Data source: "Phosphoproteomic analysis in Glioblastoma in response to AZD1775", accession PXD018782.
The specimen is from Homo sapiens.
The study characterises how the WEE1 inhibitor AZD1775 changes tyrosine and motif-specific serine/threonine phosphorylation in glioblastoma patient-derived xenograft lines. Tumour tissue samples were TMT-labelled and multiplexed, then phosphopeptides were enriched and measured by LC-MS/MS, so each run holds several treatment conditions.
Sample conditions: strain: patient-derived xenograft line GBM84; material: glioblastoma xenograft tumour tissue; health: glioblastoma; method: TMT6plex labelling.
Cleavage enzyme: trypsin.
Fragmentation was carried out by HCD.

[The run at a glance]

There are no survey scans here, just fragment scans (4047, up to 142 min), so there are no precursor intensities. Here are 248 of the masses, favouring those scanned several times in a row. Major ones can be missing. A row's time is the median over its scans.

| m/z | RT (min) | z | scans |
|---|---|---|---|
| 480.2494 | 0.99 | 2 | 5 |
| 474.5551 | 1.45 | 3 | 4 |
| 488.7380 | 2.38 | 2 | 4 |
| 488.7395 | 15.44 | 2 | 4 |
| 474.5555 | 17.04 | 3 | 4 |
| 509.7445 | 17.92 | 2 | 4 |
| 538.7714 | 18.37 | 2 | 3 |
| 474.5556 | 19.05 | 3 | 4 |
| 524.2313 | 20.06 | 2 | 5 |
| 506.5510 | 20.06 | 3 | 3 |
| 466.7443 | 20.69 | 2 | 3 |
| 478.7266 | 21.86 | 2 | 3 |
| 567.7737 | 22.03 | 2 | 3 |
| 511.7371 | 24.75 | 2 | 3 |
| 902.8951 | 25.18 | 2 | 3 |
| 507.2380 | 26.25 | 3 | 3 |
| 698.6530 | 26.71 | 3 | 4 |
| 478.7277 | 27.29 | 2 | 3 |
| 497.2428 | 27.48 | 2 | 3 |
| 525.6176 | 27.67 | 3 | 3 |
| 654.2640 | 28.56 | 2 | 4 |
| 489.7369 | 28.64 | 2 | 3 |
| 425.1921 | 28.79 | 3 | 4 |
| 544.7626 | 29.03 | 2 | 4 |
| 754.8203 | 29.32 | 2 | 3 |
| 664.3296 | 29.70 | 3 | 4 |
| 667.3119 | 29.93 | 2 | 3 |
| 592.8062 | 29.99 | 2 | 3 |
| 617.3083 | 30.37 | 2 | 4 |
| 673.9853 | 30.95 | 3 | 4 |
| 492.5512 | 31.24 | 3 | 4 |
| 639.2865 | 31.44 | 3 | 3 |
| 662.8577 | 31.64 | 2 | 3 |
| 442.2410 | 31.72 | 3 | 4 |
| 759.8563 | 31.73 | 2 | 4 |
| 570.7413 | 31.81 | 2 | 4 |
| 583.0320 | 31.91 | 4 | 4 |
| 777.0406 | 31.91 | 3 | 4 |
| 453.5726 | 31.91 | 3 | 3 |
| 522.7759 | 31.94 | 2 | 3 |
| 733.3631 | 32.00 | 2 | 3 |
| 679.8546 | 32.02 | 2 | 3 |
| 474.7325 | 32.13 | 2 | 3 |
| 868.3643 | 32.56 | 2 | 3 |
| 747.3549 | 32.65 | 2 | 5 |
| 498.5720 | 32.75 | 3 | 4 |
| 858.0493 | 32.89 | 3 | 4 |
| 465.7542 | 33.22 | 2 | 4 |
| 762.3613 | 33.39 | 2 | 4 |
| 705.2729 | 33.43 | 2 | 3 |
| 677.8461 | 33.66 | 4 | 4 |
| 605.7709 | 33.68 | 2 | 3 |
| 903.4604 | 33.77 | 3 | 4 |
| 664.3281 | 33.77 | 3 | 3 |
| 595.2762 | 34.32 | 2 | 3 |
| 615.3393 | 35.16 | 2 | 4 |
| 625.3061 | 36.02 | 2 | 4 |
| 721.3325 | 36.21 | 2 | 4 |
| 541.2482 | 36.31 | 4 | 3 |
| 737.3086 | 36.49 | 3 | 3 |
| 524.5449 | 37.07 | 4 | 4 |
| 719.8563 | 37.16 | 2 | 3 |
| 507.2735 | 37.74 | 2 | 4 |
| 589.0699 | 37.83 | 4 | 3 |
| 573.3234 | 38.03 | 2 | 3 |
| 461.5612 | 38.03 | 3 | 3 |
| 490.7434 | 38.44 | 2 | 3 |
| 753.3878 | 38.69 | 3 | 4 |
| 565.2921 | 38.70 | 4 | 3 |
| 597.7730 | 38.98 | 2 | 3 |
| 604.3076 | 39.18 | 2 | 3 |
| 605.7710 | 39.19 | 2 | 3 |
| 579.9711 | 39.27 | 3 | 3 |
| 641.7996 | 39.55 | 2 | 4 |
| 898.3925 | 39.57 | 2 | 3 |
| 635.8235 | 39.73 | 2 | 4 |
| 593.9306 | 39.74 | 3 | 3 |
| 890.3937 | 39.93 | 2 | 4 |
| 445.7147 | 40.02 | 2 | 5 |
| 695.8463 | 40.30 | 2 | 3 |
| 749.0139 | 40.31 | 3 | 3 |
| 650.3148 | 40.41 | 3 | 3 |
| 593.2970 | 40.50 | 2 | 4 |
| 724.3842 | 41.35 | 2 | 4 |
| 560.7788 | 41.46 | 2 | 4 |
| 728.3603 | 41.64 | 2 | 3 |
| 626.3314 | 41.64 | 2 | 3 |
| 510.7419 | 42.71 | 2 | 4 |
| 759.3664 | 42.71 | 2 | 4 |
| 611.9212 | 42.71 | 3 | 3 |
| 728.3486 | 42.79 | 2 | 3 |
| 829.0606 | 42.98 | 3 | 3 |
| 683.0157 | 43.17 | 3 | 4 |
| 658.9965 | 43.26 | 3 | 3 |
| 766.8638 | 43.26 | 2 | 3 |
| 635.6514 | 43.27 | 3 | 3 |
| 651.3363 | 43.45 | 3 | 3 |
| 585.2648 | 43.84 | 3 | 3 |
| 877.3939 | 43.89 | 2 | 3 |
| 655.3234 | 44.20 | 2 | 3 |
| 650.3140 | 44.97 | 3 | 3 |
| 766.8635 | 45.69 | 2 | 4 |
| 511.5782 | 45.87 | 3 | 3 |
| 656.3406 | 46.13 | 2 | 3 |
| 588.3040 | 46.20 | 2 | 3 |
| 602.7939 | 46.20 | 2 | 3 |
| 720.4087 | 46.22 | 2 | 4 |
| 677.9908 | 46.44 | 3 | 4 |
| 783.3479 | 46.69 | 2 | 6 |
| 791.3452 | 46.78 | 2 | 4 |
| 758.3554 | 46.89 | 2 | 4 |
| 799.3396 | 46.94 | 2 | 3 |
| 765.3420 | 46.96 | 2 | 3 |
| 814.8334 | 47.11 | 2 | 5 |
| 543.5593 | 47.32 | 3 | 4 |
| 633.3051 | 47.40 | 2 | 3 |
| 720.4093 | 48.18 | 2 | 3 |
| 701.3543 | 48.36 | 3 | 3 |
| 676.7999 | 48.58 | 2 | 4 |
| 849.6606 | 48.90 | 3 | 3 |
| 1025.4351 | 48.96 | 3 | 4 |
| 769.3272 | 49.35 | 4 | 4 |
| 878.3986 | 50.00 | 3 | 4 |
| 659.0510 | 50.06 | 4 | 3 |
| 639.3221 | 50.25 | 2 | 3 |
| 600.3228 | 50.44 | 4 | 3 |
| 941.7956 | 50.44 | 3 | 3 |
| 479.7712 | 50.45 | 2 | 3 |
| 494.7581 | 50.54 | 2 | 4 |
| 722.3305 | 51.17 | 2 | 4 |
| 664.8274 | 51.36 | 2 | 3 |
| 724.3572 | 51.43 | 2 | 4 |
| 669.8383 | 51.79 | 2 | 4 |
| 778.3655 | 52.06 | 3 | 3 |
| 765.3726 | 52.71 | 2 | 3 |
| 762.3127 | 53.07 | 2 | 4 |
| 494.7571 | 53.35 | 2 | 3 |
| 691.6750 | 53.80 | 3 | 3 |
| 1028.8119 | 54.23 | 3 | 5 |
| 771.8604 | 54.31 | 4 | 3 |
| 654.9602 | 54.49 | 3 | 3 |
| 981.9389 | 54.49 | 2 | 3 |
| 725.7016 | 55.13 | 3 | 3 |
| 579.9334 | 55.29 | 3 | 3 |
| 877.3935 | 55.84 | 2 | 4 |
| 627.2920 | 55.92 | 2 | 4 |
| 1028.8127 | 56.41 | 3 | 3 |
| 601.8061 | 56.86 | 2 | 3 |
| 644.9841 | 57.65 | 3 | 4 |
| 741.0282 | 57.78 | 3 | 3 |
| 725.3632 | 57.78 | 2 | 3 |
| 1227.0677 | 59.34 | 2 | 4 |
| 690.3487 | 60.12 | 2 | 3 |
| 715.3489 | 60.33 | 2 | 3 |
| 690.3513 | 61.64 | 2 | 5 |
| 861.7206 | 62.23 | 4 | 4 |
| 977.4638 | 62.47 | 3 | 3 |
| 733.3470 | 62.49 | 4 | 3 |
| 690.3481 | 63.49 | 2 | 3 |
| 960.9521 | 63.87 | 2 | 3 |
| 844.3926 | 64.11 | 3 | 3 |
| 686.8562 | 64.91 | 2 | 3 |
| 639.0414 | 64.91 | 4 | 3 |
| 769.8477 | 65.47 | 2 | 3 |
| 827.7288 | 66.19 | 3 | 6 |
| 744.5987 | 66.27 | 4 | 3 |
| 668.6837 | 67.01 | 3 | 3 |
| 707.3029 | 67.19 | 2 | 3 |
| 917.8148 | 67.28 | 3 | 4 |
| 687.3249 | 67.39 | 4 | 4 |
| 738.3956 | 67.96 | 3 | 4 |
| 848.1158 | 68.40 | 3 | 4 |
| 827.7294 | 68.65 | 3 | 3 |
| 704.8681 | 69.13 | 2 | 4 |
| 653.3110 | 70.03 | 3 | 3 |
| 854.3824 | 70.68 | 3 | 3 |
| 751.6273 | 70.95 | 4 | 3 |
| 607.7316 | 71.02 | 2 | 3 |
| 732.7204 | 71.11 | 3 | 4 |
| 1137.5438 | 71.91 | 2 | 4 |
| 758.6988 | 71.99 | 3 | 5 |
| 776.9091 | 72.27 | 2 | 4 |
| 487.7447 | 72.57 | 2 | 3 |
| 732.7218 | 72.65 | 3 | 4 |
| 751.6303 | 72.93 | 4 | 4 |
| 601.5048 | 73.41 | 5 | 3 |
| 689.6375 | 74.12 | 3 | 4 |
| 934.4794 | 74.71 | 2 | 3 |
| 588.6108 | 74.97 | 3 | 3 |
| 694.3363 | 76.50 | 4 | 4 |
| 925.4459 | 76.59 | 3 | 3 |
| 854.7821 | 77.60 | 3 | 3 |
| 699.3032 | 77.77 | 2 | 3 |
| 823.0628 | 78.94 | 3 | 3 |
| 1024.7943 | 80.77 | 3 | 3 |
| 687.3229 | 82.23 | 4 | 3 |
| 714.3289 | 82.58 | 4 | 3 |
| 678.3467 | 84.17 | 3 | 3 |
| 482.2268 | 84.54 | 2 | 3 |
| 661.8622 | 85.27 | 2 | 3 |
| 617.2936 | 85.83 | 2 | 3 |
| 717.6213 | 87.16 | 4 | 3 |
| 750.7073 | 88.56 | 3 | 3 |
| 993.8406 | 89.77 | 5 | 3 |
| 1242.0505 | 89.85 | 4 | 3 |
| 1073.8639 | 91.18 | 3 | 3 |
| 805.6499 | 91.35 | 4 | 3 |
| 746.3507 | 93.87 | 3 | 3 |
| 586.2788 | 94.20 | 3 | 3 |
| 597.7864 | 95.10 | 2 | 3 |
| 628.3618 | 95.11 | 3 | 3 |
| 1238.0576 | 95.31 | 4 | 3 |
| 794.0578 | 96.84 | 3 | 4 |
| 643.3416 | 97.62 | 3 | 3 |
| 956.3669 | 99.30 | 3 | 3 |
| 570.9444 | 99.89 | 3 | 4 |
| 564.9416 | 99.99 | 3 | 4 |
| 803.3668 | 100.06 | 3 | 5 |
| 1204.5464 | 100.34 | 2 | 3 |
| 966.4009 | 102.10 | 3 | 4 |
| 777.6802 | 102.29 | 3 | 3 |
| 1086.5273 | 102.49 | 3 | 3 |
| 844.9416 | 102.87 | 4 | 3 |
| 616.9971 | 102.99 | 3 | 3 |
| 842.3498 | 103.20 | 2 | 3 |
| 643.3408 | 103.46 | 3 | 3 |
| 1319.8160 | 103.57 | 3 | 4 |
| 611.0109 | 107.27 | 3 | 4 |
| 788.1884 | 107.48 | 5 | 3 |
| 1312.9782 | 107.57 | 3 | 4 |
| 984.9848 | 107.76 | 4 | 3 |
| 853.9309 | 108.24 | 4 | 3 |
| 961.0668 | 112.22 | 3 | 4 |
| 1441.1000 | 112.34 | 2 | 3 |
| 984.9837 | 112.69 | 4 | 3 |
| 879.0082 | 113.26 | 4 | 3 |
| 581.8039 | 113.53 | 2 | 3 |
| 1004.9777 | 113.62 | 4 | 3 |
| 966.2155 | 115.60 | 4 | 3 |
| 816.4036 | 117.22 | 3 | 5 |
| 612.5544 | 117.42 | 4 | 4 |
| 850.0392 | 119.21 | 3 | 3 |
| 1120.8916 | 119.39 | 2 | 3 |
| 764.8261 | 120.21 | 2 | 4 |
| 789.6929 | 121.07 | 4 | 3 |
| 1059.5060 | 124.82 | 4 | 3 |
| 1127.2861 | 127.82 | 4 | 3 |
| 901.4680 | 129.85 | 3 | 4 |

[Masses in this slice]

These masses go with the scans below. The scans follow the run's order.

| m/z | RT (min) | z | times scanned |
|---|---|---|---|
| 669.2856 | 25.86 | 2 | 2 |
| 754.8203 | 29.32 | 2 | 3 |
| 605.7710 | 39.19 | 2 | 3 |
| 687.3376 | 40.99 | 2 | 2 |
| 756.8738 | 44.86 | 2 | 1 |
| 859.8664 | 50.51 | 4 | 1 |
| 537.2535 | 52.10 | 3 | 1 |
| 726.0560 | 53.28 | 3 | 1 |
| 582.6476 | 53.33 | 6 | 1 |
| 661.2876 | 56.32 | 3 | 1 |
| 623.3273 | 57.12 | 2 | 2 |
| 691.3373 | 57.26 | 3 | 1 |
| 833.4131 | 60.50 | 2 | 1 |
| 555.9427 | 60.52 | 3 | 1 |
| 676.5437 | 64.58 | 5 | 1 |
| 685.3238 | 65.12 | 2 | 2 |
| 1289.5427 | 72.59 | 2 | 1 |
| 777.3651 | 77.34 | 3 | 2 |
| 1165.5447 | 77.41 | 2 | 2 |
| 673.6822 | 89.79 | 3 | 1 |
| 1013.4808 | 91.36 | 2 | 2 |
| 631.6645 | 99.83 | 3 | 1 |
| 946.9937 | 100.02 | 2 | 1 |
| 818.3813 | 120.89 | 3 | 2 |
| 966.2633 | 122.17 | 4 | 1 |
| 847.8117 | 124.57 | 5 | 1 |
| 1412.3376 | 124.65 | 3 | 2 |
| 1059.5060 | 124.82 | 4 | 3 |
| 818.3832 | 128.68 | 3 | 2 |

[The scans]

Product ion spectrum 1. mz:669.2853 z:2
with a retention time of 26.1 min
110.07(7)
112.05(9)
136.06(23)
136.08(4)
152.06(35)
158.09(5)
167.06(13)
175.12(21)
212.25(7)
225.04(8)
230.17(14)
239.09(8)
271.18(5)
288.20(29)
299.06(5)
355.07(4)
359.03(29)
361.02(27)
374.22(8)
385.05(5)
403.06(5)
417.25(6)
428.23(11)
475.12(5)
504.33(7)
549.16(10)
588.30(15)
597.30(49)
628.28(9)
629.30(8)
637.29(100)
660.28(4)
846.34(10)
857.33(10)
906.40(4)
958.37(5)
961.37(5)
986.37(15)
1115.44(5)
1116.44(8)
Candidate sequences: {"[+229.1629]-M[+15.9949]DY[+79.9663]GEELR": "confident"}
Assigned peaks: 175.12 [y1 +R], 288.20 [y2 +L], 417.25 [y3 +E], 846.34 [y6 +Y[+79.9663]GE], 961.37 [y7 +D], 158.09 [y1-NH3], 271.18 [y2-NH3], 428.23 [b2-CH4SO], 857.33 [b5-CH4SO], 986.37 [b6-CH4SO], 637.29 [p-CH4SO^2+], 660.28 [p-H2O^2+], 136.08 [Y immonium], 230.17 [whole tag]

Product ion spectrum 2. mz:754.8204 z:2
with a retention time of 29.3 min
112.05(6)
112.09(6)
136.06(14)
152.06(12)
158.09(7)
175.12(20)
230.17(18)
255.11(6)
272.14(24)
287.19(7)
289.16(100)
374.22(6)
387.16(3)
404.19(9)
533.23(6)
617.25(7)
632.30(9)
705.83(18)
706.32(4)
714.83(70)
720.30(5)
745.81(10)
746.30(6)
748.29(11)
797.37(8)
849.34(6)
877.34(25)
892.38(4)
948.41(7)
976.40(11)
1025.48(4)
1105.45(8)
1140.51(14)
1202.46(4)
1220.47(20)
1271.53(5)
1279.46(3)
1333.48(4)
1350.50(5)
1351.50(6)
Candidate sequences: {"[+229.1629]-GSY[+79.9663]MEVEDNR": "confident"}
Assigned peaks: 175.12 [y1 +R], 289.16 [y2 +N], 404.19 [y3 +D], 533.23 [y4 +E], 632.30 [y5 +V], 892.38 [y7 +ME], 287.19 [b1 +[+229.1629]-G], 374.22 [b2 +S], 617.25 [b3 +Y[+79.9663]], 748.29 [b4 +M], 877.34 [b5 +E], 976.40 [b6 +V], 1105.45 [b7 +E], 1220.47 [b8 +D], 158.09 [y1-NH3], 272.14 [y2-NH3], 387.16 [y3-NH3], 1202.46 [b8-H2O], 720.30 [a4], 849.34 [a5], 948.41 [a6], 705.83 [p-H3PO4^2+], 745.81 [p-H2O^2+], 746.30 [p-NH3^2+], 112.09 [R-NH3 immonium], 230.17 [whole tag]

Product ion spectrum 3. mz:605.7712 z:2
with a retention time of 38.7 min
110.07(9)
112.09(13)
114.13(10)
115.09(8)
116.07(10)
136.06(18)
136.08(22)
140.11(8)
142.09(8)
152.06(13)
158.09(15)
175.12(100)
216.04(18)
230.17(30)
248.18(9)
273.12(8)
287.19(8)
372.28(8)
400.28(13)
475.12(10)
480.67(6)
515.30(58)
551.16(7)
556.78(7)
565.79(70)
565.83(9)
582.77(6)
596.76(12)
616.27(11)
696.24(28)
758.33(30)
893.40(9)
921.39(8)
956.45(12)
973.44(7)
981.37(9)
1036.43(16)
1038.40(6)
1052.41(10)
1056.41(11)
Candidate sequences: {"[+229.1629]-GIDY[+79.9663]YDR": "fairly confident", "[+229.1629]-GIDYY[+79.9663]DR": "doubtful"}
Assigned peaks under the best match: 175.12 [y1 +R], 696.24 [y4 +Y[+79.9663]YD], 287.19 [b1 +[+229.1629]-G], 400.28 [b2 +I], 515.30 [b3 +D], 758.33 [b4 +Y[+79.9663]], 921.39 [b5 +Y], 1036.43 [b6 +D], 158.09 [y1-NH3], 273.12 [y2-NH3], 372.28 [a2], 893.40 [a5], 556.78 [p-H3PO4^2+], 596.76 [p-H2O^2+], 112.09 [R-NH3 immonium], 136.08 [Y immonium], 216.04 [Y(ph) immonium], 230.17 [whole tag]

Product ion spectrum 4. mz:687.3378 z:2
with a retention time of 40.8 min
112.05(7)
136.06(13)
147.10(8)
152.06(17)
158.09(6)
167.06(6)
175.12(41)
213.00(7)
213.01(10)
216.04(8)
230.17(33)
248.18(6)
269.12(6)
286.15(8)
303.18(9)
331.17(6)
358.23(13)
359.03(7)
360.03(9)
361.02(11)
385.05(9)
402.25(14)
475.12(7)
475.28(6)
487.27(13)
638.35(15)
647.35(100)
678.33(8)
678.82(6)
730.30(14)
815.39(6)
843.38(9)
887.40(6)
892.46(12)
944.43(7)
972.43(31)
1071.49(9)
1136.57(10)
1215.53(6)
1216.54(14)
Candidate sequences: {"[+229.1629]-QEY[+79.9663]LEVQR": "confident"}
Assigned peaks: 175.12 [y1 +R], 303.18 [y2 +Q], 402.25 [y3 +V], 887.40 [y6 +Y[+79.9663]LE], 358.23 [b1 +[+229.1629]-Q], 487.27 [b2 +E], 730.30 [b3 +Y[+79.9663]], 843.38 [b4 +L], 972.43 [b5 +E], 1071.49 [b6 +V], 158.09 [y1-NH3], 286.15 [y2-NH3], 815.39 [a4], 944.43 [a5], 638.35 [p-H3PO4^2+], 678.33 [p-H2O^2+], 678.82 [p-NH3^2+], 216.04 [Y(ph) immonium], 230.17 [whole tag]

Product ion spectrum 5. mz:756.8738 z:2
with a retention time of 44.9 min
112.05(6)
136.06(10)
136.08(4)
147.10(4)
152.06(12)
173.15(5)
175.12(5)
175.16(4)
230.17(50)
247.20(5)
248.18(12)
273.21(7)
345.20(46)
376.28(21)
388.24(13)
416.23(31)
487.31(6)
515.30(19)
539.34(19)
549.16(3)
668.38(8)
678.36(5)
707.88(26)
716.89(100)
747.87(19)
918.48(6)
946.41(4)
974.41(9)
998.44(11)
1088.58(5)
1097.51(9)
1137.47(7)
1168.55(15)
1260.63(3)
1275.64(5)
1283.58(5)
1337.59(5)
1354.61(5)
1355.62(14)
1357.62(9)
Candidate sequences: {"[+229.1629]-DAVY[+79.9663]SEYK[+229.1629]": "fairly confident", "[+229.1629]-DAVYS[+79.9663]EYK[+229.1629]": "doubtful"}
Assigned peaks under the best match: 376.28 [y1 +K[+229.1629]], 539.34 [y2 +Y], 668.38 [y3 +E], 998.44 [y5 +Y[+79.9663]S], 1097.51 [y6 +V], 1168.55 [y7 +A], 345.20 [b1 +[+229.1629]-D], 416.23 [b2 +A], 515.30 [b3 +V], 974.41 [b6 +Y[+79.9663]SE], 1137.47 [b7 +Y], 388.24 [a2], 487.31 [a3], 946.41 [a6], 707.88 [p-H3PO4^2+], 747.87 [p-H2O^2+], 136.08 [Y immonium], 230.17 [whole tag]

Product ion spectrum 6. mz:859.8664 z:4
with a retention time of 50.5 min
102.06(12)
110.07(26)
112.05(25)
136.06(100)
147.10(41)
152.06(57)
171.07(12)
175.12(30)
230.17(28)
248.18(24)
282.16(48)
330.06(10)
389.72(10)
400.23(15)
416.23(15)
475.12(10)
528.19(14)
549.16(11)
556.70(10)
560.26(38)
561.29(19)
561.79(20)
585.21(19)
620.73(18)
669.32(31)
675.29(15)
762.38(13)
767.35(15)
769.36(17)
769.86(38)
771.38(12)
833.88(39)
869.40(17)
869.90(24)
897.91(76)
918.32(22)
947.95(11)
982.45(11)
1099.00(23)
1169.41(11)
Candidate sequences: {"[+229.1629]-GSTFRPMDTDAEEAGVSTDAGGHY[+79.9663]DC[+57.0215]PQR": "confident"}
Assigned peaks: 175.12 [y1 +R], 400.23 [y3 +PQ], 560.26 [y4 +C[+57.0215]], 675.29 [y5 +D], 918.32 [y6 +Y[+79.9663]], 528.19 [y7^2+ +H], 556.70 [y8^2+ +G], 1169.41 [y9 +G], 585.21 [y9^2+], 620.73 [y10^2+ +A], 389.72 [b5^2+], 561.29 [b8^2+ +PMD], 669.32 [b10^2+ +TD], 769.36 [b12^2+ +AE], 833.88 [b13^2+ +E], 869.40 [b14^2+ +A], 897.91 [b15^2+ +G], 1099.00 [b19^2+], 982.45 [b17-NH3^2+], 102.06 [E immonium], 110.07 [H immonium], 230.17 [whole tag], 561.79 [b8^2+ isotope], 869.90 [b14^2+ isotope]

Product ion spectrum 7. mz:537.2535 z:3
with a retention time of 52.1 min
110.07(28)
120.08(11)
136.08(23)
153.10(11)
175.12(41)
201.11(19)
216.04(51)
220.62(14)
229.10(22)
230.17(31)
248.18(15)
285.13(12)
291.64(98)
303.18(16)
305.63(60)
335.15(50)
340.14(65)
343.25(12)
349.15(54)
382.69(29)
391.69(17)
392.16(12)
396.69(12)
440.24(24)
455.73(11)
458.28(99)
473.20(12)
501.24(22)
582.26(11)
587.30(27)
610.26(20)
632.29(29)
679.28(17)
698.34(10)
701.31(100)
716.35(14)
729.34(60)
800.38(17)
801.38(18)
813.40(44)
Candidate sequences: {"[+229.1629]-Y[+79.9663]HSLAPMYYR": "confident"}
Assigned peaks: 175.12 [y1 +R], 501.24 [y3 +YY], 632.29 [y4 +M], 729.34 [y5 +P], 800.38 [y6 +A], 473.20 [b1 +[+229.1629]-Y[+79.9663]], 610.26 [b2 +H], 305.63 [b2^2+], 349.15 [b3^2+ +S], 679.28 [b3-H2O], 340.14 [b3-H2O^2+], 396.69 [b4-H2O^2+], 582.26 [a2], 392.16 [internal PMY], 110.07 [H immonium], 136.08 [Y immonium], 216.04 [Y(ph) immonium], 230.17 [whole tag]

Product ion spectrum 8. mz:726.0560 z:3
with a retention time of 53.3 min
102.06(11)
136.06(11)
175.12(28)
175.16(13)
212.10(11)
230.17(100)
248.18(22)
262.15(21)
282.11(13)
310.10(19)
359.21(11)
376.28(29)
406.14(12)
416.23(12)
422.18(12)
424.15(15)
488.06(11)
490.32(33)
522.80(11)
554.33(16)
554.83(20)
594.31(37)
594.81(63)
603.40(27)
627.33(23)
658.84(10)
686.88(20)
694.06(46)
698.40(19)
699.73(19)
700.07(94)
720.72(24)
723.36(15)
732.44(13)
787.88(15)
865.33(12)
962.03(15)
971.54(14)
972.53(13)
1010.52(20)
Candidate sequences: {"[+229.1629]-EK[+229.1629]Y[+79.9663]IDQEELNK[+229.1629]": "confident"}
Assigned peaks: 376.28 [y1 +K[+229.1629]], 490.32 [y2 +N], 603.40 [y3 +L], 732.44 [y4 +E], 359.21 [b1 +[+229.1629]-E], 594.31 [b5^2+], 971.54 [y6-H2O], 972.53 [y6-NH3], 102.06 [E immonium], 230.17 [whole tag]

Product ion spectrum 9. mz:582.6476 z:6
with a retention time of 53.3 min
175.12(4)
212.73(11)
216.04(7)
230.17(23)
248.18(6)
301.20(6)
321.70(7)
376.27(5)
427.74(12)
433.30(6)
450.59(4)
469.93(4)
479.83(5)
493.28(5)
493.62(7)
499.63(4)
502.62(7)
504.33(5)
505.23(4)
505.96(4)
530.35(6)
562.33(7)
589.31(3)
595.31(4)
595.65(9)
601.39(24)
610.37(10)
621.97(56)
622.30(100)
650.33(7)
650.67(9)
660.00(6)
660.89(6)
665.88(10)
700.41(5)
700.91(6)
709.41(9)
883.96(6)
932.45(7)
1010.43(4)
Candidate sequences: {"[+229.1629]-QAGRPDLRPEGVY[+79.9663]DIPPTC[+57.0215]TK[+229.1629]PAGK[+229.1629]": "confident"}
Assigned peaks: 376.27 [y1 +K[+229.1629]], 433.30 [y2 +G], 504.33 [y3 +A], 601.39 [y4 +P], 301.20 [y4^2+], 479.83 [y5^2+ +K[+229.1629]], 530.35 [y6^2+ +T], 610.37 [y7^2+ +C[+57.0215]], 660.89 [y8^2+ +T], 709.41 [y9^2+ +P], 321.70 [b4^2+], 427.74 [b6^2+ +PD], 562.33 [b8^2+ +LR], 450.59 [b10^3+ +PE], 502.62 [b12^3+ +GV], 932.45 [b14^2+ +Y[+79.9663]D], 621.97 [b14^3+], 700.41 [y9-H2O^2+], 216.04 [Y(ph) immonium], 230.17 [whole tag], 622.30 [b14^3+ isotope], 700.91 [y9-H2O^2+ isotope]

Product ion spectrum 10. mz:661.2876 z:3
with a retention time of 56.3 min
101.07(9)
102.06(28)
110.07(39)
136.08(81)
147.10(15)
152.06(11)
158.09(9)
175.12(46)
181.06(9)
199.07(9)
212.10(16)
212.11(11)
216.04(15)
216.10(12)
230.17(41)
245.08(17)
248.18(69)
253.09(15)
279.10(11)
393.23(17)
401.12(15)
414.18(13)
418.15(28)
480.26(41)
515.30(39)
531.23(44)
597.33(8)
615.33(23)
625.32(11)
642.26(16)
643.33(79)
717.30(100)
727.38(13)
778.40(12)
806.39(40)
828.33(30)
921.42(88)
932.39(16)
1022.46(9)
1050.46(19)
Candidate sequences: {"[+229.1629]-YSYYDESQGEIY[+79.9663]R": "confident"}
Assigned peaks: 175.12 [y1 +R], 418.15 [y2 +Y[+79.9663]], 531.23 [y3 +I], 717.30 [y5 +GE], 932.39 [y7 +SQ], 393.23 [b1 +[+229.1629]-Y], 480.26 [b2 +S], 643.33 [b3 +Y], 806.39 [b4 +Y], 921.42 [b5 +D], 1050.46 [b6 +E], 158.09 [y1-NH3], 401.12 [y2-NH3], 642.26 [y4-H2O], 828.33 [y6-NH3], 414.18 [y6-H2O^2+], 625.32 [b3-H2O], 615.33 [a3], 778.40 [a4], 1022.46 [a6], 216.10 [internal SQ], 245.08 [internal DE], 279.10 [internal YD], 101.07 [Q immonium], 102.06 [E immonium], 136.08 [Y immonium], 216.04 [Y(ph) immonium], 230.17 [whole tag]

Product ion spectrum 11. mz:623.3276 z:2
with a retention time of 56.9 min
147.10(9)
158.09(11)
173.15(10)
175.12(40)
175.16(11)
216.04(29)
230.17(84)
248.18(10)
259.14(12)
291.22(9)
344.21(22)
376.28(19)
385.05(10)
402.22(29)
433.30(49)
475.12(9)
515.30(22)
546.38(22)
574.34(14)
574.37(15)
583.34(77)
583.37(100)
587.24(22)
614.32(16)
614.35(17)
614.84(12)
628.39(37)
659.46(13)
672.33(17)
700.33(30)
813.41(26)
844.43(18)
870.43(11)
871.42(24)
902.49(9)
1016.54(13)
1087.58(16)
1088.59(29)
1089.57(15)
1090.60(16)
Candidate sequences: {"[+229.1629]-GDIIY[+79.9663]VTR": "confident"}
Assigned peaks: 175.12 [y1 +R], 844.43 [y6], 402.22 [b2 +[+229.1629]-GD], 515.30 [b3 +I], 628.39 [b4 +I], 871.42 [b5 +Y[+79.9663]], 158.09 [y1-NH3], 259.14 [y2-NH3], 574.34 [p-H3PO4^2+], 614.32 [p-H2O^2+], 216.04 [Y(ph) immonium], 230.17 [whole tag]

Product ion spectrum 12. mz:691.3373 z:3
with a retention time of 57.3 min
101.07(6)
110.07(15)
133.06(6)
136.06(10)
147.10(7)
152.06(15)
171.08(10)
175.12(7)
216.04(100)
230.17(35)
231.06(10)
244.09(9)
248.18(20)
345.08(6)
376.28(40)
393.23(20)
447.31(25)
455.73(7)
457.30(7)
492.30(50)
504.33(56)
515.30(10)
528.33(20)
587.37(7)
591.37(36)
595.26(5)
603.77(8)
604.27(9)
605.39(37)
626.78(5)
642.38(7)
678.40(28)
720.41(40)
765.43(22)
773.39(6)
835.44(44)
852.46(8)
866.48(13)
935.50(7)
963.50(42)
Candidate sequences: {"[+229.1629]-YVLDDQY[+79.9663]TSSSGAK[+229.1629]": "confident"}
Assigned peaks: 376.28 [y1 +K[+229.1629]], 447.31 [y2 +A], 504.33 [y3 +G], 591.37 [y4 +S], 678.40 [y5 +S], 765.43 [y6 +S], 866.48 [y7 +T], 393.23 [b1 +[+229.1629]-Y], 492.30 [b2 +V], 605.39 [b3 +L], 720.41 [b4 +D], 835.44 [b5 +D], 963.50 [b6 +Q], 587.37 [b3-H2O], 935.50 [a6], 231.06 [internal DD], 244.09 [internal DQ], 345.08 [internal Y[+79.9663]T], 101.07 [Q immonium], 216.04 [Y(ph) immonium], 230.17 [whole tag]

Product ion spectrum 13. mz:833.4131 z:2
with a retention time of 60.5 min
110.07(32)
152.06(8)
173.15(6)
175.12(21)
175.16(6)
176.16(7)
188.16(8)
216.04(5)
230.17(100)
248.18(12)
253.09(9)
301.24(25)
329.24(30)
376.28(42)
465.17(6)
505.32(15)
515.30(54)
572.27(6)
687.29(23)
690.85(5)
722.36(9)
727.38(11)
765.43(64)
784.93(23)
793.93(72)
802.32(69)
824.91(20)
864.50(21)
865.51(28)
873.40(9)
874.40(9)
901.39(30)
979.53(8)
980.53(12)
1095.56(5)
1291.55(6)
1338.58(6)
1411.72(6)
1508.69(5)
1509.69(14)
Candidate sequences: {"[+229.1629]-VY[+79.9663]DDVPYEK[+229.1629]": "confident"}
Assigned peaks: 376.28 [y1 +K[+229.1629]], 505.32 [y2 +E], 765.43 [y4 +PY], 864.50 [y5 +V], 979.53 [y6 +D], 329.24 [b1 +[+229.1629]-V], 572.27 [b2 +Y[+79.9663]], 687.29 [b3 +D], 802.32 [b4 +D], 901.39 [b5 +V], 301.24 [a1], 873.40 [a5], 216.04 [Y(ph) immonium], 230.17 [whole tag], 874.40 [a5 isotope]

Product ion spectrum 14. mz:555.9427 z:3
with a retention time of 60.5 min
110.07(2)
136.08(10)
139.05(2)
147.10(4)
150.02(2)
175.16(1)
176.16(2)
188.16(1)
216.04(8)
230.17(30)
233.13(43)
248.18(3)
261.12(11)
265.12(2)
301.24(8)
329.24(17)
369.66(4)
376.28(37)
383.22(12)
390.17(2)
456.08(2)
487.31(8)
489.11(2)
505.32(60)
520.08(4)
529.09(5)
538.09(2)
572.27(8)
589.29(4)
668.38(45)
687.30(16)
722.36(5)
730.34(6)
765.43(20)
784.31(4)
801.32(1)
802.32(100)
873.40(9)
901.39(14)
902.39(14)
Same neutral mass as scan 13, in a different charge state and at about the same time. Shared peaks include that scan's b1, b2, b3, b4, b5, y1, y2 and y4.
Candidate sequences: {"[+229.1629]-VY[+79.9663]DDVPYEK[+229.1629]": "confident"}
Assigned peaks: 376.28 [y1 +K[+229.1629]], 505.32 [y2 +E], 668.38 [y3 +Y], 765.43 [y4 +P], 383.22 [y4^2+], 329.24 [b1 +[+229.1629]-V], 572.27 [b2 +Y[+79.9663]], 687.30 [b3 +D], 802.32 [b4 +D], 901.39 [b5 +V], 487.31 [y2-H2O], 784.31 [b4-H2O], 301.24 [a1], 873.40 [a5], 233.13 [internal PY-CO], 261.12 [internal PY], 390.17 [internal PYE], 136.08 [Y immonium], 216.04 [Y(ph) immonium], 230.17 [whole tag], 902.39 [b5 isotope]

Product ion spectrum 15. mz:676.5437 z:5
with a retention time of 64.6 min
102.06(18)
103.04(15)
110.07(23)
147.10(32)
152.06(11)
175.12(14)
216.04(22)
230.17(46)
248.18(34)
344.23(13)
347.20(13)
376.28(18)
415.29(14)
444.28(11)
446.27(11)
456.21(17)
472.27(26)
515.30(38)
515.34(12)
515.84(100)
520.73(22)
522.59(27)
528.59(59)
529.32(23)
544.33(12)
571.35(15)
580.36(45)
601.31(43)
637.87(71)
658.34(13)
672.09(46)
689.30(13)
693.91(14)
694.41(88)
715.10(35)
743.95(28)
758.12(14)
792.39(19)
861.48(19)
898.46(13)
Candidate sequences: {"[+229.1629]-GNAEGS[+79.9663]S[+79.9663]DEEGK[+229.1629]LVIDEPAK[+229.1629]EK[+229.1629]": "confident"}
Assigned peaks: 376.28 [y1 +K[+229.1629]], 515.84 [y5^2+], 344.23 [y5^3+], 580.36 [y6^2+ +E], 637.87 [y7^2+ +D], 694.41 [y8^2+ +I], 743.95 [y9^2+ +V], 672.09 [y12^3+ +GK[+229.1629]L], 715.10 [y13^3+ +E], 758.12 [y14^3+ +E], 472.27 [b3 +[+229.1629]-GNA], 601.31 [b4 +E], 658.34 [b5 +G], 571.35 [y6-H2O^2+], 444.28 [a3], 415.29 [internal GK[+229.1629]], 544.33 [internal EGK[+229.1629]], 102.06 [E immonium], 230.17 [whole tag]

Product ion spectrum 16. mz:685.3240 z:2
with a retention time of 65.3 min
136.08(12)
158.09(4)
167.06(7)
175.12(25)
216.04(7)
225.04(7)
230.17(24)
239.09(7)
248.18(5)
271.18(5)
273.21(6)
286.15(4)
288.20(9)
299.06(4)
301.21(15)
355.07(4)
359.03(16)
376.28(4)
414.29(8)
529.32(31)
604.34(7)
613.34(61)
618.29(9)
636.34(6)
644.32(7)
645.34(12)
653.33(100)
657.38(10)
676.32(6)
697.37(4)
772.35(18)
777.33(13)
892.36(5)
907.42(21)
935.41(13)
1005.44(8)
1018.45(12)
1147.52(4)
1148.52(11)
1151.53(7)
Candidate sequences: {"[+229.1629]-ALDY[+79.9663]YM[+15.9949]LR": "confident"}
Assigned peaks: 175.12 [y1 +R], 288.20 [y2 +L], 301.21 [b1 +[+229.1629]-A], 414.29 [b2 +L], 529.32 [b3 +D], 772.35 [b4 +Y[+79.9663]], 935.41 [b5 +Y], 158.09 [y1-NH3], 271.18 [y2-NH3], 777.33 [y5-CH4SO], 892.36 [y6-CH4SO], 1005.44 [y7-CH4SO], 1018.45 [b6-CH4SO], 273.21 [a1], 907.42 [a5], 636.34 [p-H3PO4^2+], 653.33 [p-CH4SO^2+], 676.32 [p-H2O^2+], 136.08 [Y immonium], 216.04 [Y(ph) immonium], 230.17 [whole tag]

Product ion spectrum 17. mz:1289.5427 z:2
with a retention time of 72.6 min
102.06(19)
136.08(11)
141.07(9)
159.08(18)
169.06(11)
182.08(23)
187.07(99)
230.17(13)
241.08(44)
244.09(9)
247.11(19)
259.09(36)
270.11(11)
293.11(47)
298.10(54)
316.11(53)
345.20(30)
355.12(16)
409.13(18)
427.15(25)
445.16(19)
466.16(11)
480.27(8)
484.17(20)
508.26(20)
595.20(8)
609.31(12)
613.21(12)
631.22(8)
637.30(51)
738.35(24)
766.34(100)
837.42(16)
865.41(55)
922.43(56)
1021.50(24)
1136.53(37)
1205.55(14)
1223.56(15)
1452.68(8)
Candidate sequences: {"[+229.1629]-DYEEVGVDSVEGEGEEEGEEY": "confident"}
Assigned peaks: 182.08 [y1 +Y], 345.20 [b1 +[+229.1629]-D], 508.26 [b2 +Y], 637.30 [b3 +E], 766.34 [b4 +E], 865.41 [b5 +V], 922.43 [b6 +G], 1021.50 [b7 +V], 1136.53 [b8 +D], 1223.56 [b9 +S], 293.11 [y2-H2O], 1205.55 [b9-H2O], 480.27 [a2], 609.31 [a3], 738.35 [a4], 837.42 [a5], 159.08 [internal EG-CO], 169.06 [internal EG-H2O], 187.07 [internal EG], 241.08 [internal EE-H2O], 244.09 [internal GEG], 259.09 [internal EE], 298.10 [internal EGE-H2O], 316.11 [internal EGE], 445.16 [internal EGEE], 102.06 [E immonium], 136.08 [Y immonium], 230.17 [whole tag]

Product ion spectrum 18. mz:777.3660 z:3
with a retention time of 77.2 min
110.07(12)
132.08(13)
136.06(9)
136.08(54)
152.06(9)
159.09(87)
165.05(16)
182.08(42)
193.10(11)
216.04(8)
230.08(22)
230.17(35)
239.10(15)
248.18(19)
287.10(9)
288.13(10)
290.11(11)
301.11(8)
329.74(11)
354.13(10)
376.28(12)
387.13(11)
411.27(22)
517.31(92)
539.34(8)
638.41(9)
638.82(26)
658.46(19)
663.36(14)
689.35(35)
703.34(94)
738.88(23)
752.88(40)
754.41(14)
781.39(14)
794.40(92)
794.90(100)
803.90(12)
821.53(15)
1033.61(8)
Candidate sequences: {"[+229.1629]-AK[+229.1629]YPDY[+79.9663]EVTWANDGY": "confident"}
Assigned peaks: 182.08 [y1 +Y], 239.10 [y2 +G], 354.13 [y3 +D], 658.46 [b2 +[+229.1629]-AK[+229.1629]], 329.74 [b2^2+], 821.53 [b3 +Y], 411.27 [b3^2+], 1033.61 [b5 +PD], 517.31 [b5^2+], 638.82 [b6^2+ +Y[+79.9663]], 703.34 [b7^2+ +E], 752.88 [b8^2+ +V], 794.40 [b9-H2O^2+], 230.08 [internal ND], 287.10 [internal NDG], 288.13 [internal TW], 301.11 [internal AND], 136.08 [Y immonium], 159.09 [W immonium], 216.04 [Y(ph) immonium], 230.17 [whole tag], 794.90 [b9-H2O^2+ isotope]

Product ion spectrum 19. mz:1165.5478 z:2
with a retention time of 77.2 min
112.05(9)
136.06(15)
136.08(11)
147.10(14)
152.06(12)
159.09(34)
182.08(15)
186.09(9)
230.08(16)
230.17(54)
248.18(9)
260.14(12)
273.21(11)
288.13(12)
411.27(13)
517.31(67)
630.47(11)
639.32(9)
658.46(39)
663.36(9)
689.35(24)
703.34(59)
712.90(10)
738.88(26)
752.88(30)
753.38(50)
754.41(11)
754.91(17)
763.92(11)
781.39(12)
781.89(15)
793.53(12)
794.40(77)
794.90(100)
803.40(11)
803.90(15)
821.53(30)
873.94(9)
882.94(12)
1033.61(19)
Same neutral mass as scan 18, in a different charge state and at about the same time. A modification may sit on another residue here, which would move the fragments between the two sites. The peaks in common include scan 18's b2, b3, b5 and y1.
Candidate sequences: {"[+229.1629]-AK[+229.1629]YPDYEVT[+79.9663]WANDGY": "tentative", "[+229.1629]-AK[+229.1629]YPDY[+79.9663]EVTWANDGY": "tentative"}
Assigned peaks under the best match: 182.08 [y1 +Y], 658.46 [b2 +[+229.1629]-AK[+229.1629]], 821.53 [b3 +Y], 1033.61 [b5 +PD], 663.36 [b7^2+ +YE], 712.90 [b8^2+ +V], 803.40 [b9^2+ +T[+79.9663]], 754.41 [b9-H3PO4^2+], 794.40 [b9-H2O^2+], 273.21 [a1], 630.47 [a2], 793.53 [a3], 186.09 [internal AN], 230.08 [internal ND], 136.08 [Y immonium], 159.09 [W immonium], 230.17 [whole tag], 754.91 [b9-H3PO4^2+ isotope], 794.90 [b9-H2O^2+ isotope], 803.90 [b9^2+ isotope]

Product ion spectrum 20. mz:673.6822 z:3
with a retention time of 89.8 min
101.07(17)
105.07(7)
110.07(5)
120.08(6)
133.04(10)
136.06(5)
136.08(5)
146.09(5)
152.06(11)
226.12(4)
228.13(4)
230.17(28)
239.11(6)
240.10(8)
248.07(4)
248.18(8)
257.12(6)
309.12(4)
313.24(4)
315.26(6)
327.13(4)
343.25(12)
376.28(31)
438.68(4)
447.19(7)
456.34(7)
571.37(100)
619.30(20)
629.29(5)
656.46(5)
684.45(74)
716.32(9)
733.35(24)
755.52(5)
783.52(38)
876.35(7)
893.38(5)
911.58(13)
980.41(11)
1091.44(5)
Candidate sequences: {"[+229.1629]-LLDLVQQSC[+57.0215]NY[+79.9663]K[+229.1629]": "confident"}
Assigned peaks: 376.28 [y1 +K[+229.1629]], 619.30 [y2 +Y[+79.9663]], 733.35 [y3 +N], 893.38 [y4 +C[+57.0215]], 447.19 [y4^2+], 980.41 [y5 +S], 343.25 [b1 +[+229.1629]-L], 456.34 [b2 +L], 571.37 [b3 +D], 684.45 [b4 +L], 783.52 [b5 +V], 911.58 [b6 +Q], 716.32 [y3-NH3], 876.35 [y4-NH3], 438.68 [y4-NH3^2+], 1091.44 [y6-NH3], 315.26 [a1], 656.46 [a4], 755.52 [a5], 228.13 [internal VQ], 248.07 [internal SC[+57.0215]], 257.12 [internal QQ], 101.07 [Q immonium], 133.04 [C(cam) immonium], 136.08 [Y immonium], 230.17 [whole tag]

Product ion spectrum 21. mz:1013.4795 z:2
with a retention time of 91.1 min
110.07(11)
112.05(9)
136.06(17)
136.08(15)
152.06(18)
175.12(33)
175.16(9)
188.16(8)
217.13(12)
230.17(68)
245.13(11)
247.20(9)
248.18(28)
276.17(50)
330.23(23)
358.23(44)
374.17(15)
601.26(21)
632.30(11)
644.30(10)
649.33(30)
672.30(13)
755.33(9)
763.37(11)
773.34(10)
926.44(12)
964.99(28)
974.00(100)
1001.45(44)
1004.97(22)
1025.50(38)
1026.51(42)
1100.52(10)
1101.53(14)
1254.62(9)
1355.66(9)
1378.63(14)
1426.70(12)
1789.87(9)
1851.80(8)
Candidate sequences: {"[+229.1629]-QY[+79.9663]ATLDVYNPFETR": "confident"}
Assigned peaks: 175.12 [y1 +R], 276.17 [y2 +T], 649.33 [y5 +PFE], 763.37 [y6 +N], 926.44 [y7 +Y], 1025.50 [y8 +V], 358.23 [b1 +[+229.1629]-Q], 601.26 [b2 +Y[+79.9663]], 672.30 [b3 +A], 773.34 [b4 +T], 1001.45 [b6 +LD], 1100.52 [b7 +V], 632.30 [y5-NH3], 755.33 [b4-H2O], 330.23 [a1], 644.30 [a3], 1004.97 [p-NH3^2+], 217.13 [internal PF-CO], 245.13 [internal PF], 374.17 [internal PFE], 136.08 [Y immonium], 230.17 [whole tag], 1026.51 [y8 isotope], 1101.53 [b7 isotope]

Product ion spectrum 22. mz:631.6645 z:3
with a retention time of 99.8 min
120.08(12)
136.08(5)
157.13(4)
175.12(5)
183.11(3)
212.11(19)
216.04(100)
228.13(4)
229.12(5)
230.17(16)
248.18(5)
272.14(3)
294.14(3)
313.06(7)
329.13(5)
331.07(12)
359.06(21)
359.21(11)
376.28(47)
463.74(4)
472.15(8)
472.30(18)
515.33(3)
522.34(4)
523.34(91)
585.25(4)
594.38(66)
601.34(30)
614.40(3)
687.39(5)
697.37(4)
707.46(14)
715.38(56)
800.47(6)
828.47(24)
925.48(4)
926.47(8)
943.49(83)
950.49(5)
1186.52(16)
Candidate sequences: {"[+229.1629]-ELENLDY[+79.9663]LAFK[+229.1629]": "confident"}
Assigned peaks: 376.28 [y1 +K[+229.1629]], 523.34 [y2 +F], 594.38 [y3 +A], 707.46 [y4 +L], 950.49 [y5 +Y[+79.9663]], 359.21 [b1 +[+229.1629]-E], 472.30 [b2 +L], 601.34 [b3 +E], 715.38 [b4 +N], 828.47 [b5 +L], 943.49 [b6 +D], 1186.52 [b7 +Y[+79.9663]], 697.37 [b4-H2O], 925.48 [b6-H2O], 926.47 [b6-NH3], 687.39 [a4], 800.47 [a5], 228.13 [internal NL], 229.12 [internal LD], 331.07 [internal DY[+79.9663]-CO], 359.06 [internal DY[+79.9663]], 472.15 [internal LDY[+79.9663]], 120.08 [F immonium], 136.08 [Y immonium], 216.04 [Y(ph) immonium], 230.17 [whole tag]

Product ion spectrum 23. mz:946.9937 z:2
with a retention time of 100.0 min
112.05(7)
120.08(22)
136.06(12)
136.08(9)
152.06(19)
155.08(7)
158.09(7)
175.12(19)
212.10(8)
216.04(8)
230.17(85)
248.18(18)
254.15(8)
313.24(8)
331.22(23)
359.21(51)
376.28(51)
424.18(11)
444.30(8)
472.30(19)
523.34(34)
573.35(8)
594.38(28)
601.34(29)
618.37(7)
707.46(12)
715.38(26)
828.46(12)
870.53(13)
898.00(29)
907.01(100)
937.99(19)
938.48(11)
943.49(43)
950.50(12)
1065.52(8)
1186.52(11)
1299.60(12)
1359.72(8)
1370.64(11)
Same neutral mass as scan 22, in a different charge state and at about the same time. Shared peaks include scan 22's b5, b6, b7, y1, y2, y3, y4 and y5.
Candidate sequences: {"[+229.1629]-ELENLDY[+79.9663]LAFK[+229.1629]": "confident"}
Assigned peaks: 376.28 [y1 +K[+229.1629]], 523.34 [y2 +F], 594.38 [y3 +A], 707.46 [y4 +L], 950.50 [y5 +Y[+79.9663]], 1065.52 [y6 +D], 359.21 [b1 +[+229.1629]-E], 472.30 [b2 +L], 601.34 [b3 +E], 715.38 [b4 +N], 828.46 [b5 +L], 943.49 [b6 +D], 1186.52 [b7 +Y[+79.9663]], 1299.60 [b8 +L], 1370.64 [b9 +A], 331.22 [a1], 444.30 [a2], 573.35 [a3], 898.00 [p-H3PO4^2+], 937.99 [p-H2O^2+], 938.48 [p-NH3^2+], 120.08 [F immonium], 136.08 [Y immonium], 216.04 [Y(ph) immonium], 230.17 [whole tag]

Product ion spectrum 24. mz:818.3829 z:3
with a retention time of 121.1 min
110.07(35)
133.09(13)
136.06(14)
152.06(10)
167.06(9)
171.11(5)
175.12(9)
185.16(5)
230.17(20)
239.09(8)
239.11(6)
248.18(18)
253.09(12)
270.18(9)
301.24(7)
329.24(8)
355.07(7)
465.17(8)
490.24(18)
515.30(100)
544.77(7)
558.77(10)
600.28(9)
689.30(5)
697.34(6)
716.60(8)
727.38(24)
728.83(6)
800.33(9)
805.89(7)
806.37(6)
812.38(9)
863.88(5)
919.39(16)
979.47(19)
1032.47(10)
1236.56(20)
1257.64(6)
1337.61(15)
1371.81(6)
Candidate sequences: {"[+229.1629]-VADPDHDHTGFLTEY[+79.9663]VATR": "confident"}
Assigned peaks: 175.12 [y1 +R], 689.30 [y5], 919.39 [y7 +TE], 1032.47 [y8 +L], 1236.56 [y10 +GF], 1337.61 [y11 +T], 863.88 [y14^2+ +HDH], 329.24 [b1 +[+229.1629]-V], 515.30 [b3 +AD], 727.38 [b5 +PD], 979.47 [b7 +HD], 490.24 [b7^2+], 558.77 [b8^2+ +H], 800.33 [y6-H2O], 728.83 [y12-H2O^2+], 600.28 [b9-H2O^2+], 301.24 [a1], 812.38 [p-H2O^3+], 171.11 [internal VA], 239.11 [internal HT], 253.09 [internal DH], 465.17 [internal DPDH], 110.07 [H immonium], 230.17 [whole tag]

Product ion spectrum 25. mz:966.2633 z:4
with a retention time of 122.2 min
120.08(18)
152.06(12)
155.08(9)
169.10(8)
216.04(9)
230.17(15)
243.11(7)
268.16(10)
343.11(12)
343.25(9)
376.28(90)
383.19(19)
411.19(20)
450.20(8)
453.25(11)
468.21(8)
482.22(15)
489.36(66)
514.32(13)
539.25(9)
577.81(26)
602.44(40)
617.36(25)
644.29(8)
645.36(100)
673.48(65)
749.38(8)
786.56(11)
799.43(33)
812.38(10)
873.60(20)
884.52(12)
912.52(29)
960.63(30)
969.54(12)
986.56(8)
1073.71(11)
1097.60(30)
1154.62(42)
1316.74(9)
Candidate sequences: {"[+229.1629]-LGGGMPGLGQGPPTDAPAVDTAEQVY[+79.9663]ISSLALLK[+229.1629]": "confident"}
Assigned peaks: 376.28 [y1 +K[+229.1629]], 489.36 [y2 +L], 602.44 [y3 +L], 673.48 [y4 +A], 786.56 [y5 +L], 873.60 [y6 +S], 960.63 [y7 +S], 1073.71 [y8 +I], 1316.74 [y9 +Y[+79.9663]], 343.25 [b1 +[+229.1629]-L], 514.32 [b4 +GGG], 645.36 [b5 +M], 799.43 [b7 +PG], 912.52 [b8 +L], 969.54 [b9 +G], 1097.60 [b10 +Q], 1154.62 [b11 +G], 617.36 [a5], 884.52 [a8], 155.08 [internal PG], 169.10 [internal AP], 243.11 [internal GQG], 268.16 [internal PGL], 343.11 [internal VY[+79.9663]], 383.19 [internal PAVD], 411.19 [internal PPTD], 453.25 [internal PGLGQ], 482.22 [internal PPTDA], 216.04 [Y(ph) immonium], 230.17 [whole tag]

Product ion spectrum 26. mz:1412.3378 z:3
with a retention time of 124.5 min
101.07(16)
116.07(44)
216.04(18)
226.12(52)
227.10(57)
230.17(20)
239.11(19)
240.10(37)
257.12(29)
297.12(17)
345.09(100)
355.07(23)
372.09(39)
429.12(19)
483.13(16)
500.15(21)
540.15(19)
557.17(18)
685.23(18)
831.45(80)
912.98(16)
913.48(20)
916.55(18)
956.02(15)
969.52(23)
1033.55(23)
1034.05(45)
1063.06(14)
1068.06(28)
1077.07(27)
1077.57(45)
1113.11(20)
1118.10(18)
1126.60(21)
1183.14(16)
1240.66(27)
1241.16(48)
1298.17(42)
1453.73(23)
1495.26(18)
Candidate sequences: {"[+229.1629]-EK[+229.1629]AEERPTFDYLQSVLDDFY[+79.9663]TATEGQYQQQP": "tentative", "[+229.1629]-EK[+229.1629]AEERPTFDYLQSVLDDFYTATEGQY[+79.9663]QQQP": "doubtful"}
Assigned peaks under the best match: 116.07 [y1 +P], 916.55 [b4], 831.45 [b10^2+], 912.98 [b11^2+ +Y], 969.52 [b12^2+ +L], 1033.55 [b13^2+ +Q], 1077.07 [b14^2+ +S], 1126.60 [b15^2+ +V], 1183.14 [b16^2+ +L], 1240.66 [b17^2+ +D], 1298.17 [b18^2+ +D], 226.12 [y2-H2O], 227.10 [y2-NH3], 1068.06 [b14-H2O^2+], 101.07 [Q immonium], 216.04 [Y(ph) immonium], 230.17 [whole tag], 913.48 [b11^2+ isotope], 1034.05 [b13^2+ isotope], 1077.57 [b14^2+ isotope], 1241.16 [b17^2+ isotope]

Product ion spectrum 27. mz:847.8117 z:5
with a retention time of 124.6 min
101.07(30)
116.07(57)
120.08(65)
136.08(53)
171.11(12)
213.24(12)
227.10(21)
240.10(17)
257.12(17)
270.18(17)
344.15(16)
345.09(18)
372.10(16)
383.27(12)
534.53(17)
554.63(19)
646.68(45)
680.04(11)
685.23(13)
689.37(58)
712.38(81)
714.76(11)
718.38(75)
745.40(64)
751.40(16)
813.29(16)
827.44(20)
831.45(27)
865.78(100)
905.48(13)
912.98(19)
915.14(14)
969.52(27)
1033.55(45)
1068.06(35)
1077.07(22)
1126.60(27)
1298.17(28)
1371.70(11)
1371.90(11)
Candidate sequences: {"[+229.1629]-EK[+229.1629]AEERPTFDYLQSVLDDFYTATEGQY[+79.9663]QQQP": "tentative", "[+229.1629]-EK[+229.1629]AEERPTFDYLQSVLDDFY[+79.9663]TATEGQYQQQP": "tentative"}
Assigned peaks under the best match: 116.07 [y1 +P], 831.45 [b10^2+], 554.63 [b10^3+], 912.98 [b11^2+ +Y], 969.52 [b12^2+ +L], 646.68 [b12^3+], 1033.55 [b13^2+ +Q], 689.37 [b13^3+], 1077.07 [b14^2+ +S], 718.38 [b14^3+], 1126.60 [b15^2+ +V], 751.40 [b15^3+], 827.44 [b17^3+ +LD], 1298.17 [b18^2+ +D], 865.78 [b18^3+], 1371.70 [b19^2+ +F], 227.10 [y2-NH3], 1068.06 [b14-H2O^2+], 257.12 [internal QQ], 344.15 [internal LDD], 372.10 [internal QY[+79.9663]], 101.07 [Q immonium], 120.08 [F immonium], 136.08 [Y immonium]

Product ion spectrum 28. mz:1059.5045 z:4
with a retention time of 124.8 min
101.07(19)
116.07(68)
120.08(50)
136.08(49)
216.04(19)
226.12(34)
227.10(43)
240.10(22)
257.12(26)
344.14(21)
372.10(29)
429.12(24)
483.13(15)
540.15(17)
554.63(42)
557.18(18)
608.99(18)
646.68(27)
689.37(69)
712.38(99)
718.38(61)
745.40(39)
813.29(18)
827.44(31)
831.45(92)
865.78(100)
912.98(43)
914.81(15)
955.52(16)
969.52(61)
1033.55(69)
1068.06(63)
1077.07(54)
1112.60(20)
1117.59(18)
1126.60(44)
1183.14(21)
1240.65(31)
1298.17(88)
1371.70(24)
Candidate sequences: {"[+229.1629]-EK[+229.1629]AEERPTFDYLQSVLDDFYTATEGQY[+79.9663]QQQP": "tentative", "[+229.1629]-EK[+229.1629]AEERPTFDYLQSVLDDFY[+79.9663]TATEGQYQQQP": "doubtful"}
Assigned peaks under the best match: 116.07 [y1 +P], 831.45 [b10^2+], 554.63 [b10^3+], 912.98 [b11^2+ +Y], 608.99 [b11^3+], 969.52 [b12^2+ +L], 646.68 [b12^3+], 1033.55 [b13^2+ +Q], 689.37 [b13^3+], 1077.07 [b14^2+ +S], 718.38 [b14^3+], 1126.60 [b15^2+ +V], 1183.14 [b16^2+ +L], 1240.65 [b17^2+ +D], 827.44 [b17^3+], 1298.17 [b18^2+ +D], 865.78 [b18^3+], 1371.70 [b19^2+ +F], 914.81 [b19^3+], 226.12 [y2-H2O], 227.10 [y2-NH3], 1068.06 [b14-H2O^2+], 1117.59 [b15-H2O^2+], 257.12 [internal QQ], 344.14 [internal LDD], 372.10 [internal QY[+79.9663]], 429.12 [internal GQY[+79.9663]], 557.18 [internal GQY[+79.9663]Q], 101.07 [Q immonium], 120.08 [F immonium], 136.08 [Y immonium], 216.04 [Y(ph) immonium]

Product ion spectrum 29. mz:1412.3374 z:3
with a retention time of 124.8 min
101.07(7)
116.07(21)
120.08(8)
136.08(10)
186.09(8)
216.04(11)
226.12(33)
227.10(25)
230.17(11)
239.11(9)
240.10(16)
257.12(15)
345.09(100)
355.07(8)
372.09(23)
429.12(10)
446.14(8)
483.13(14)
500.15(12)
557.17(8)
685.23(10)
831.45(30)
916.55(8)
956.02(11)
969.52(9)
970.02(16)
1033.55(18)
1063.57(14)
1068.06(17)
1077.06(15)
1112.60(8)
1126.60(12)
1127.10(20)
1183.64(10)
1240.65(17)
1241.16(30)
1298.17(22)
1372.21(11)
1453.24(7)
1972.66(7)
Candidate sequences: {"[+229.1629]-EK[+229.1629]AEERPTFDYLQSVLDDFYTATEGQY[+79.9663]QQQP": "leaning", "[+229.1629]-EK[+229.1629]AEERPTFDYLQSVLDDFY[+79.9663]TATEGQYQQQP": "doubtful"}
Assigned peaks under the best match: 116.07 [y1 +P], 916.55 [b4], 831.45 [b10^2+], 969.52 [b12^2+ +YL], 1033.55 [b13^2+ +Q], 1077.06 [b14^2+ +S], 1126.60 [b15^2+ +V], 1240.65 [b17^2+ +LD], 1298.17 [b18^2+ +D], 1453.24 [b20^2+ +FY], 226.12 [y2-H2O], 227.10 [y2-NH3], 1068.06 [b14-H2O^2+], 429.12 [internal GQY[+79.9663]], 500.15 [internal QY[+79.9663]Q], 557.17 [internal GQY[+79.9663]Q], 101.07 [Q immonium], 120.08 [F immonium], 136.08 [Y immonium], 216.04 [Y(ph) immonium], 230.17 [whole tag], 970.02 [b12^2+ isotope], 1127.10 [b15^2+ isotope], 1241.16 [b17^2+ isotope]

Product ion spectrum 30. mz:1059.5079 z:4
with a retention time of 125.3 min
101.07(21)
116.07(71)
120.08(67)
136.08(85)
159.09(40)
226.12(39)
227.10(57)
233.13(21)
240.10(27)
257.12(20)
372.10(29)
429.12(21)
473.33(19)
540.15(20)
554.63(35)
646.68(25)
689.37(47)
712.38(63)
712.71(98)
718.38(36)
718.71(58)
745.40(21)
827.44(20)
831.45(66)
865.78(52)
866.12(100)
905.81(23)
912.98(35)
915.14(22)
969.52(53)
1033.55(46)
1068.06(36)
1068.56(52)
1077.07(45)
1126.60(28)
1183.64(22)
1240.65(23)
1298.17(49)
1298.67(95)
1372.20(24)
Candidate sequences: {"[+229.1629]-EK[+229.1629]AEERPTFDYLQSVLDDFYTATEGQY[+79.9663]QQQP": "tentative", "[+229.1629]-EK[+229.1629]AEERPTFDYLQSVLDDFY[+79.9663]TATEGQYQQQP": "tentative"}
Assigned peaks under the best match: 116.07 [y1 +P], 831.45 [b10^2+], 554.63 [b10^3+], 912.98 [b11^2+ +Y], 969.52 [b12^2+ +L], 646.68 [b12^3+], 1033.55 [b13^2+ +Q], 689.37 [b13^3+], 1077.07 [b14^2+ +S], 718.38 [b14^3+], 1126.60 [b15^2+ +V], 1240.65 [b17^2+ +LD], 827.44 [b17^3+], 1298.17 [b18^2+ +D], 865.78 [b18^3+], 226.12 [y2-H2O], 227.10 [y2-NH3], 1068.06 [b14-H2O^2+], 257.12 [internal QQ], 372.10 [internal QY[+79.9663]], 429.12 [internal GQY[+79.9663]], 101.07 [Q immonium], 120.08 [F immonium], 136.08 [Y immonium], 718.71 [b14^3+ isotope], 866.12 [b18^3+ isotope], 1068.56 [b14-H2O^2+ isotope], 1298.67 [b18^2+ isotope]

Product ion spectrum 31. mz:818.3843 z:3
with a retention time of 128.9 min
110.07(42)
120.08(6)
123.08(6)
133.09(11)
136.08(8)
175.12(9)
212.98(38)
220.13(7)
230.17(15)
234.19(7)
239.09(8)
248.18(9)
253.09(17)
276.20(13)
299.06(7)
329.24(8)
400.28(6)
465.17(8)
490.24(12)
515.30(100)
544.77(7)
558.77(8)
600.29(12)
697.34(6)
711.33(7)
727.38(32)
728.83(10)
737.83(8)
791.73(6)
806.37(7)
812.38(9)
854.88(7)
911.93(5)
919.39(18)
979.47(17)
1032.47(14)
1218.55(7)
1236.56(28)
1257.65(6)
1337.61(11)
The same precursor as scan 24, but 8 min later. The peaks in common include that scan's b7, b7^2+, b8^2+, y1, y7, y8, y10 and y11.
Candidate sequences: {"[+229.1629]-VADPDHDHTGFLTEY[+79.9663]VATR": "confident"}
Assigned peaks: 175.12 [y1 +R], 919.39 [y7], 1032.47 [y8 +L], 1236.56 [y10 +GF], 1337.61 [y11 +T], 737.83 [y12^2+ +H], 329.24 [b1 +[+229.1629]-V], 400.28 [b2 +A], 515.30 [b3 +D], 727.38 [b5 +PD], 979.47 [b7 +HD], 490.24 [b7^2+], 558.77 [b8^2+ +H], 711.33 [b11^2+ +TGF], 1218.55 [y10-H2O], 728.83 [y12-H2O^2+], 854.88 [y14-H2O^2+], 600.29 [b9-H2O^2+], 812.38 [p-H2O^3+], 253.09 [internal DH], 465.17 [internal DPDH], 110.07 [H immonium], 120.08 [F immonium], 136.08 [Y immonium], 230.17 [whole tag]

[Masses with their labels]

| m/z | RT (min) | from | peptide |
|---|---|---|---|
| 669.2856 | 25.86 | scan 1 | [+229.1629]-M[+15.9949]DY[+79.9663]GEELR |
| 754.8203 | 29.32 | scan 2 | [+229.1629]-GSY[+79.9663]MEVEDNR |
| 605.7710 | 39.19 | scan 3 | [+229.1629]-GIDY[+79.9663]YDR (site uncertain) |
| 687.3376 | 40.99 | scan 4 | [+229.1629]-QEY[+79.9663]LEVQR |
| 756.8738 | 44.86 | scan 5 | [+229.1629]-DAVY[+79.9663]SEYK[+229.1629] (site uncertain) |
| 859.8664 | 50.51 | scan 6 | [+229.1629]-GSTFRPMDTDAEEAGVSTDAGGHY[+79.9663]DC[+57.0215]PQR |
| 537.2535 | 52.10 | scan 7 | [+229.1629]-Y[+79.9663]HSLAPMYYR |
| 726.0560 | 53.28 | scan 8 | [+229.1629]-EK[+229.1629]Y[+79.9663]IDQEELNK[+229.1629] |
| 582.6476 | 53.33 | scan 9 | [+229.1629]-QAGRPDLRPEGVY[+79.9663]DIPPTC[+57.0215]TK[+229.1629]PAGK[+229.1629] |
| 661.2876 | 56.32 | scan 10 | [+229.1629]-YSYYDESQGEIY[+79.9663]R |
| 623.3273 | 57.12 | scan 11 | [+229.1629]-GDIIY[+79.9663]VTR |
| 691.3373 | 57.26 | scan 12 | [+229.1629]-YVLDDQY[+79.9663]TSSSGAK[+229.1629] |
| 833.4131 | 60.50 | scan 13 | [+229.1629]-VY[+79.9663]DDVPYEK[+229.1629] |
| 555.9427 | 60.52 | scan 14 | [+229.1629]-VY[+79.9663]DDVPYEK[+229.1629] |
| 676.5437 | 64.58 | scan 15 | [+229.1629]-GNAEGS[+79.9663]S[+79.9663]DEEGK[+229.1629]LVIDEPAK[+229.1629]EK[+229.1629] |
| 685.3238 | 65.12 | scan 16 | [+229.1629]-ALDY[+79.9663]YM[+15.9949]LR |
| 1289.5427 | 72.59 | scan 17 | [+229.1629]-DYEEVGVDSVEGEGEEEGEEY |
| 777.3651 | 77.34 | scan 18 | [+229.1629]-AK[+229.1629]YPDY[+79.9663]EVTWANDGY |
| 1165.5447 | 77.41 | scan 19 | [+229.1629]-AK[+229.1629]YPDYEVT[+79.9663]WANDGY (site uncertain) |
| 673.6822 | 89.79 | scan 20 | [+229.1629]-LLDLVQQSC[+57.0215]NY[+79.9663]K[+229.1629] |
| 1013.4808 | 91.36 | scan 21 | [+229.1629]-QY[+79.9663]ATLDVYNPFETR |
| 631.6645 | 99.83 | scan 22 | [+229.1629]-ELENLDY[+79.9663]LAFK[+229.1629] |
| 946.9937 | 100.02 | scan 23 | [+229.1629]-ELENLDY[+79.9663]LAFK[+229.1629] |
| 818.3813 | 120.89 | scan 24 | [+229.1629]-VADPDHDHTGFLTEY[+79.9663]VATR |
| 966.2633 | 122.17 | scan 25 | [+229.1629]-LGGGMPGLGQGPPTDAPAVDTAEQVY[+79.9663]ISSLALLK[+229.1629] |
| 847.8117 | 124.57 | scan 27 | [+229.1629]-EK[+229.1629]AEERPTFDYLQSVLDDFYTATEGQY[+79.9663]QQQP (site uncertain) |
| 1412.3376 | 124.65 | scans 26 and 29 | [+229.1629]-EK[+229.1629]AEERPTFDYLQSVLDDFYTATEGQY[+79.9663]QQQP (site uncertain) |
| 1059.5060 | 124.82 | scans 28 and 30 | [+229.1629]-EK[+229.1629]AEERPTFDYLQSVLDDFYTATEGQY[+79.9663]QQQP (site uncertain) |
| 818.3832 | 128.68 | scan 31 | [+229.1629]-VADPDHDHTGFLTEY[+79.9663]VATR |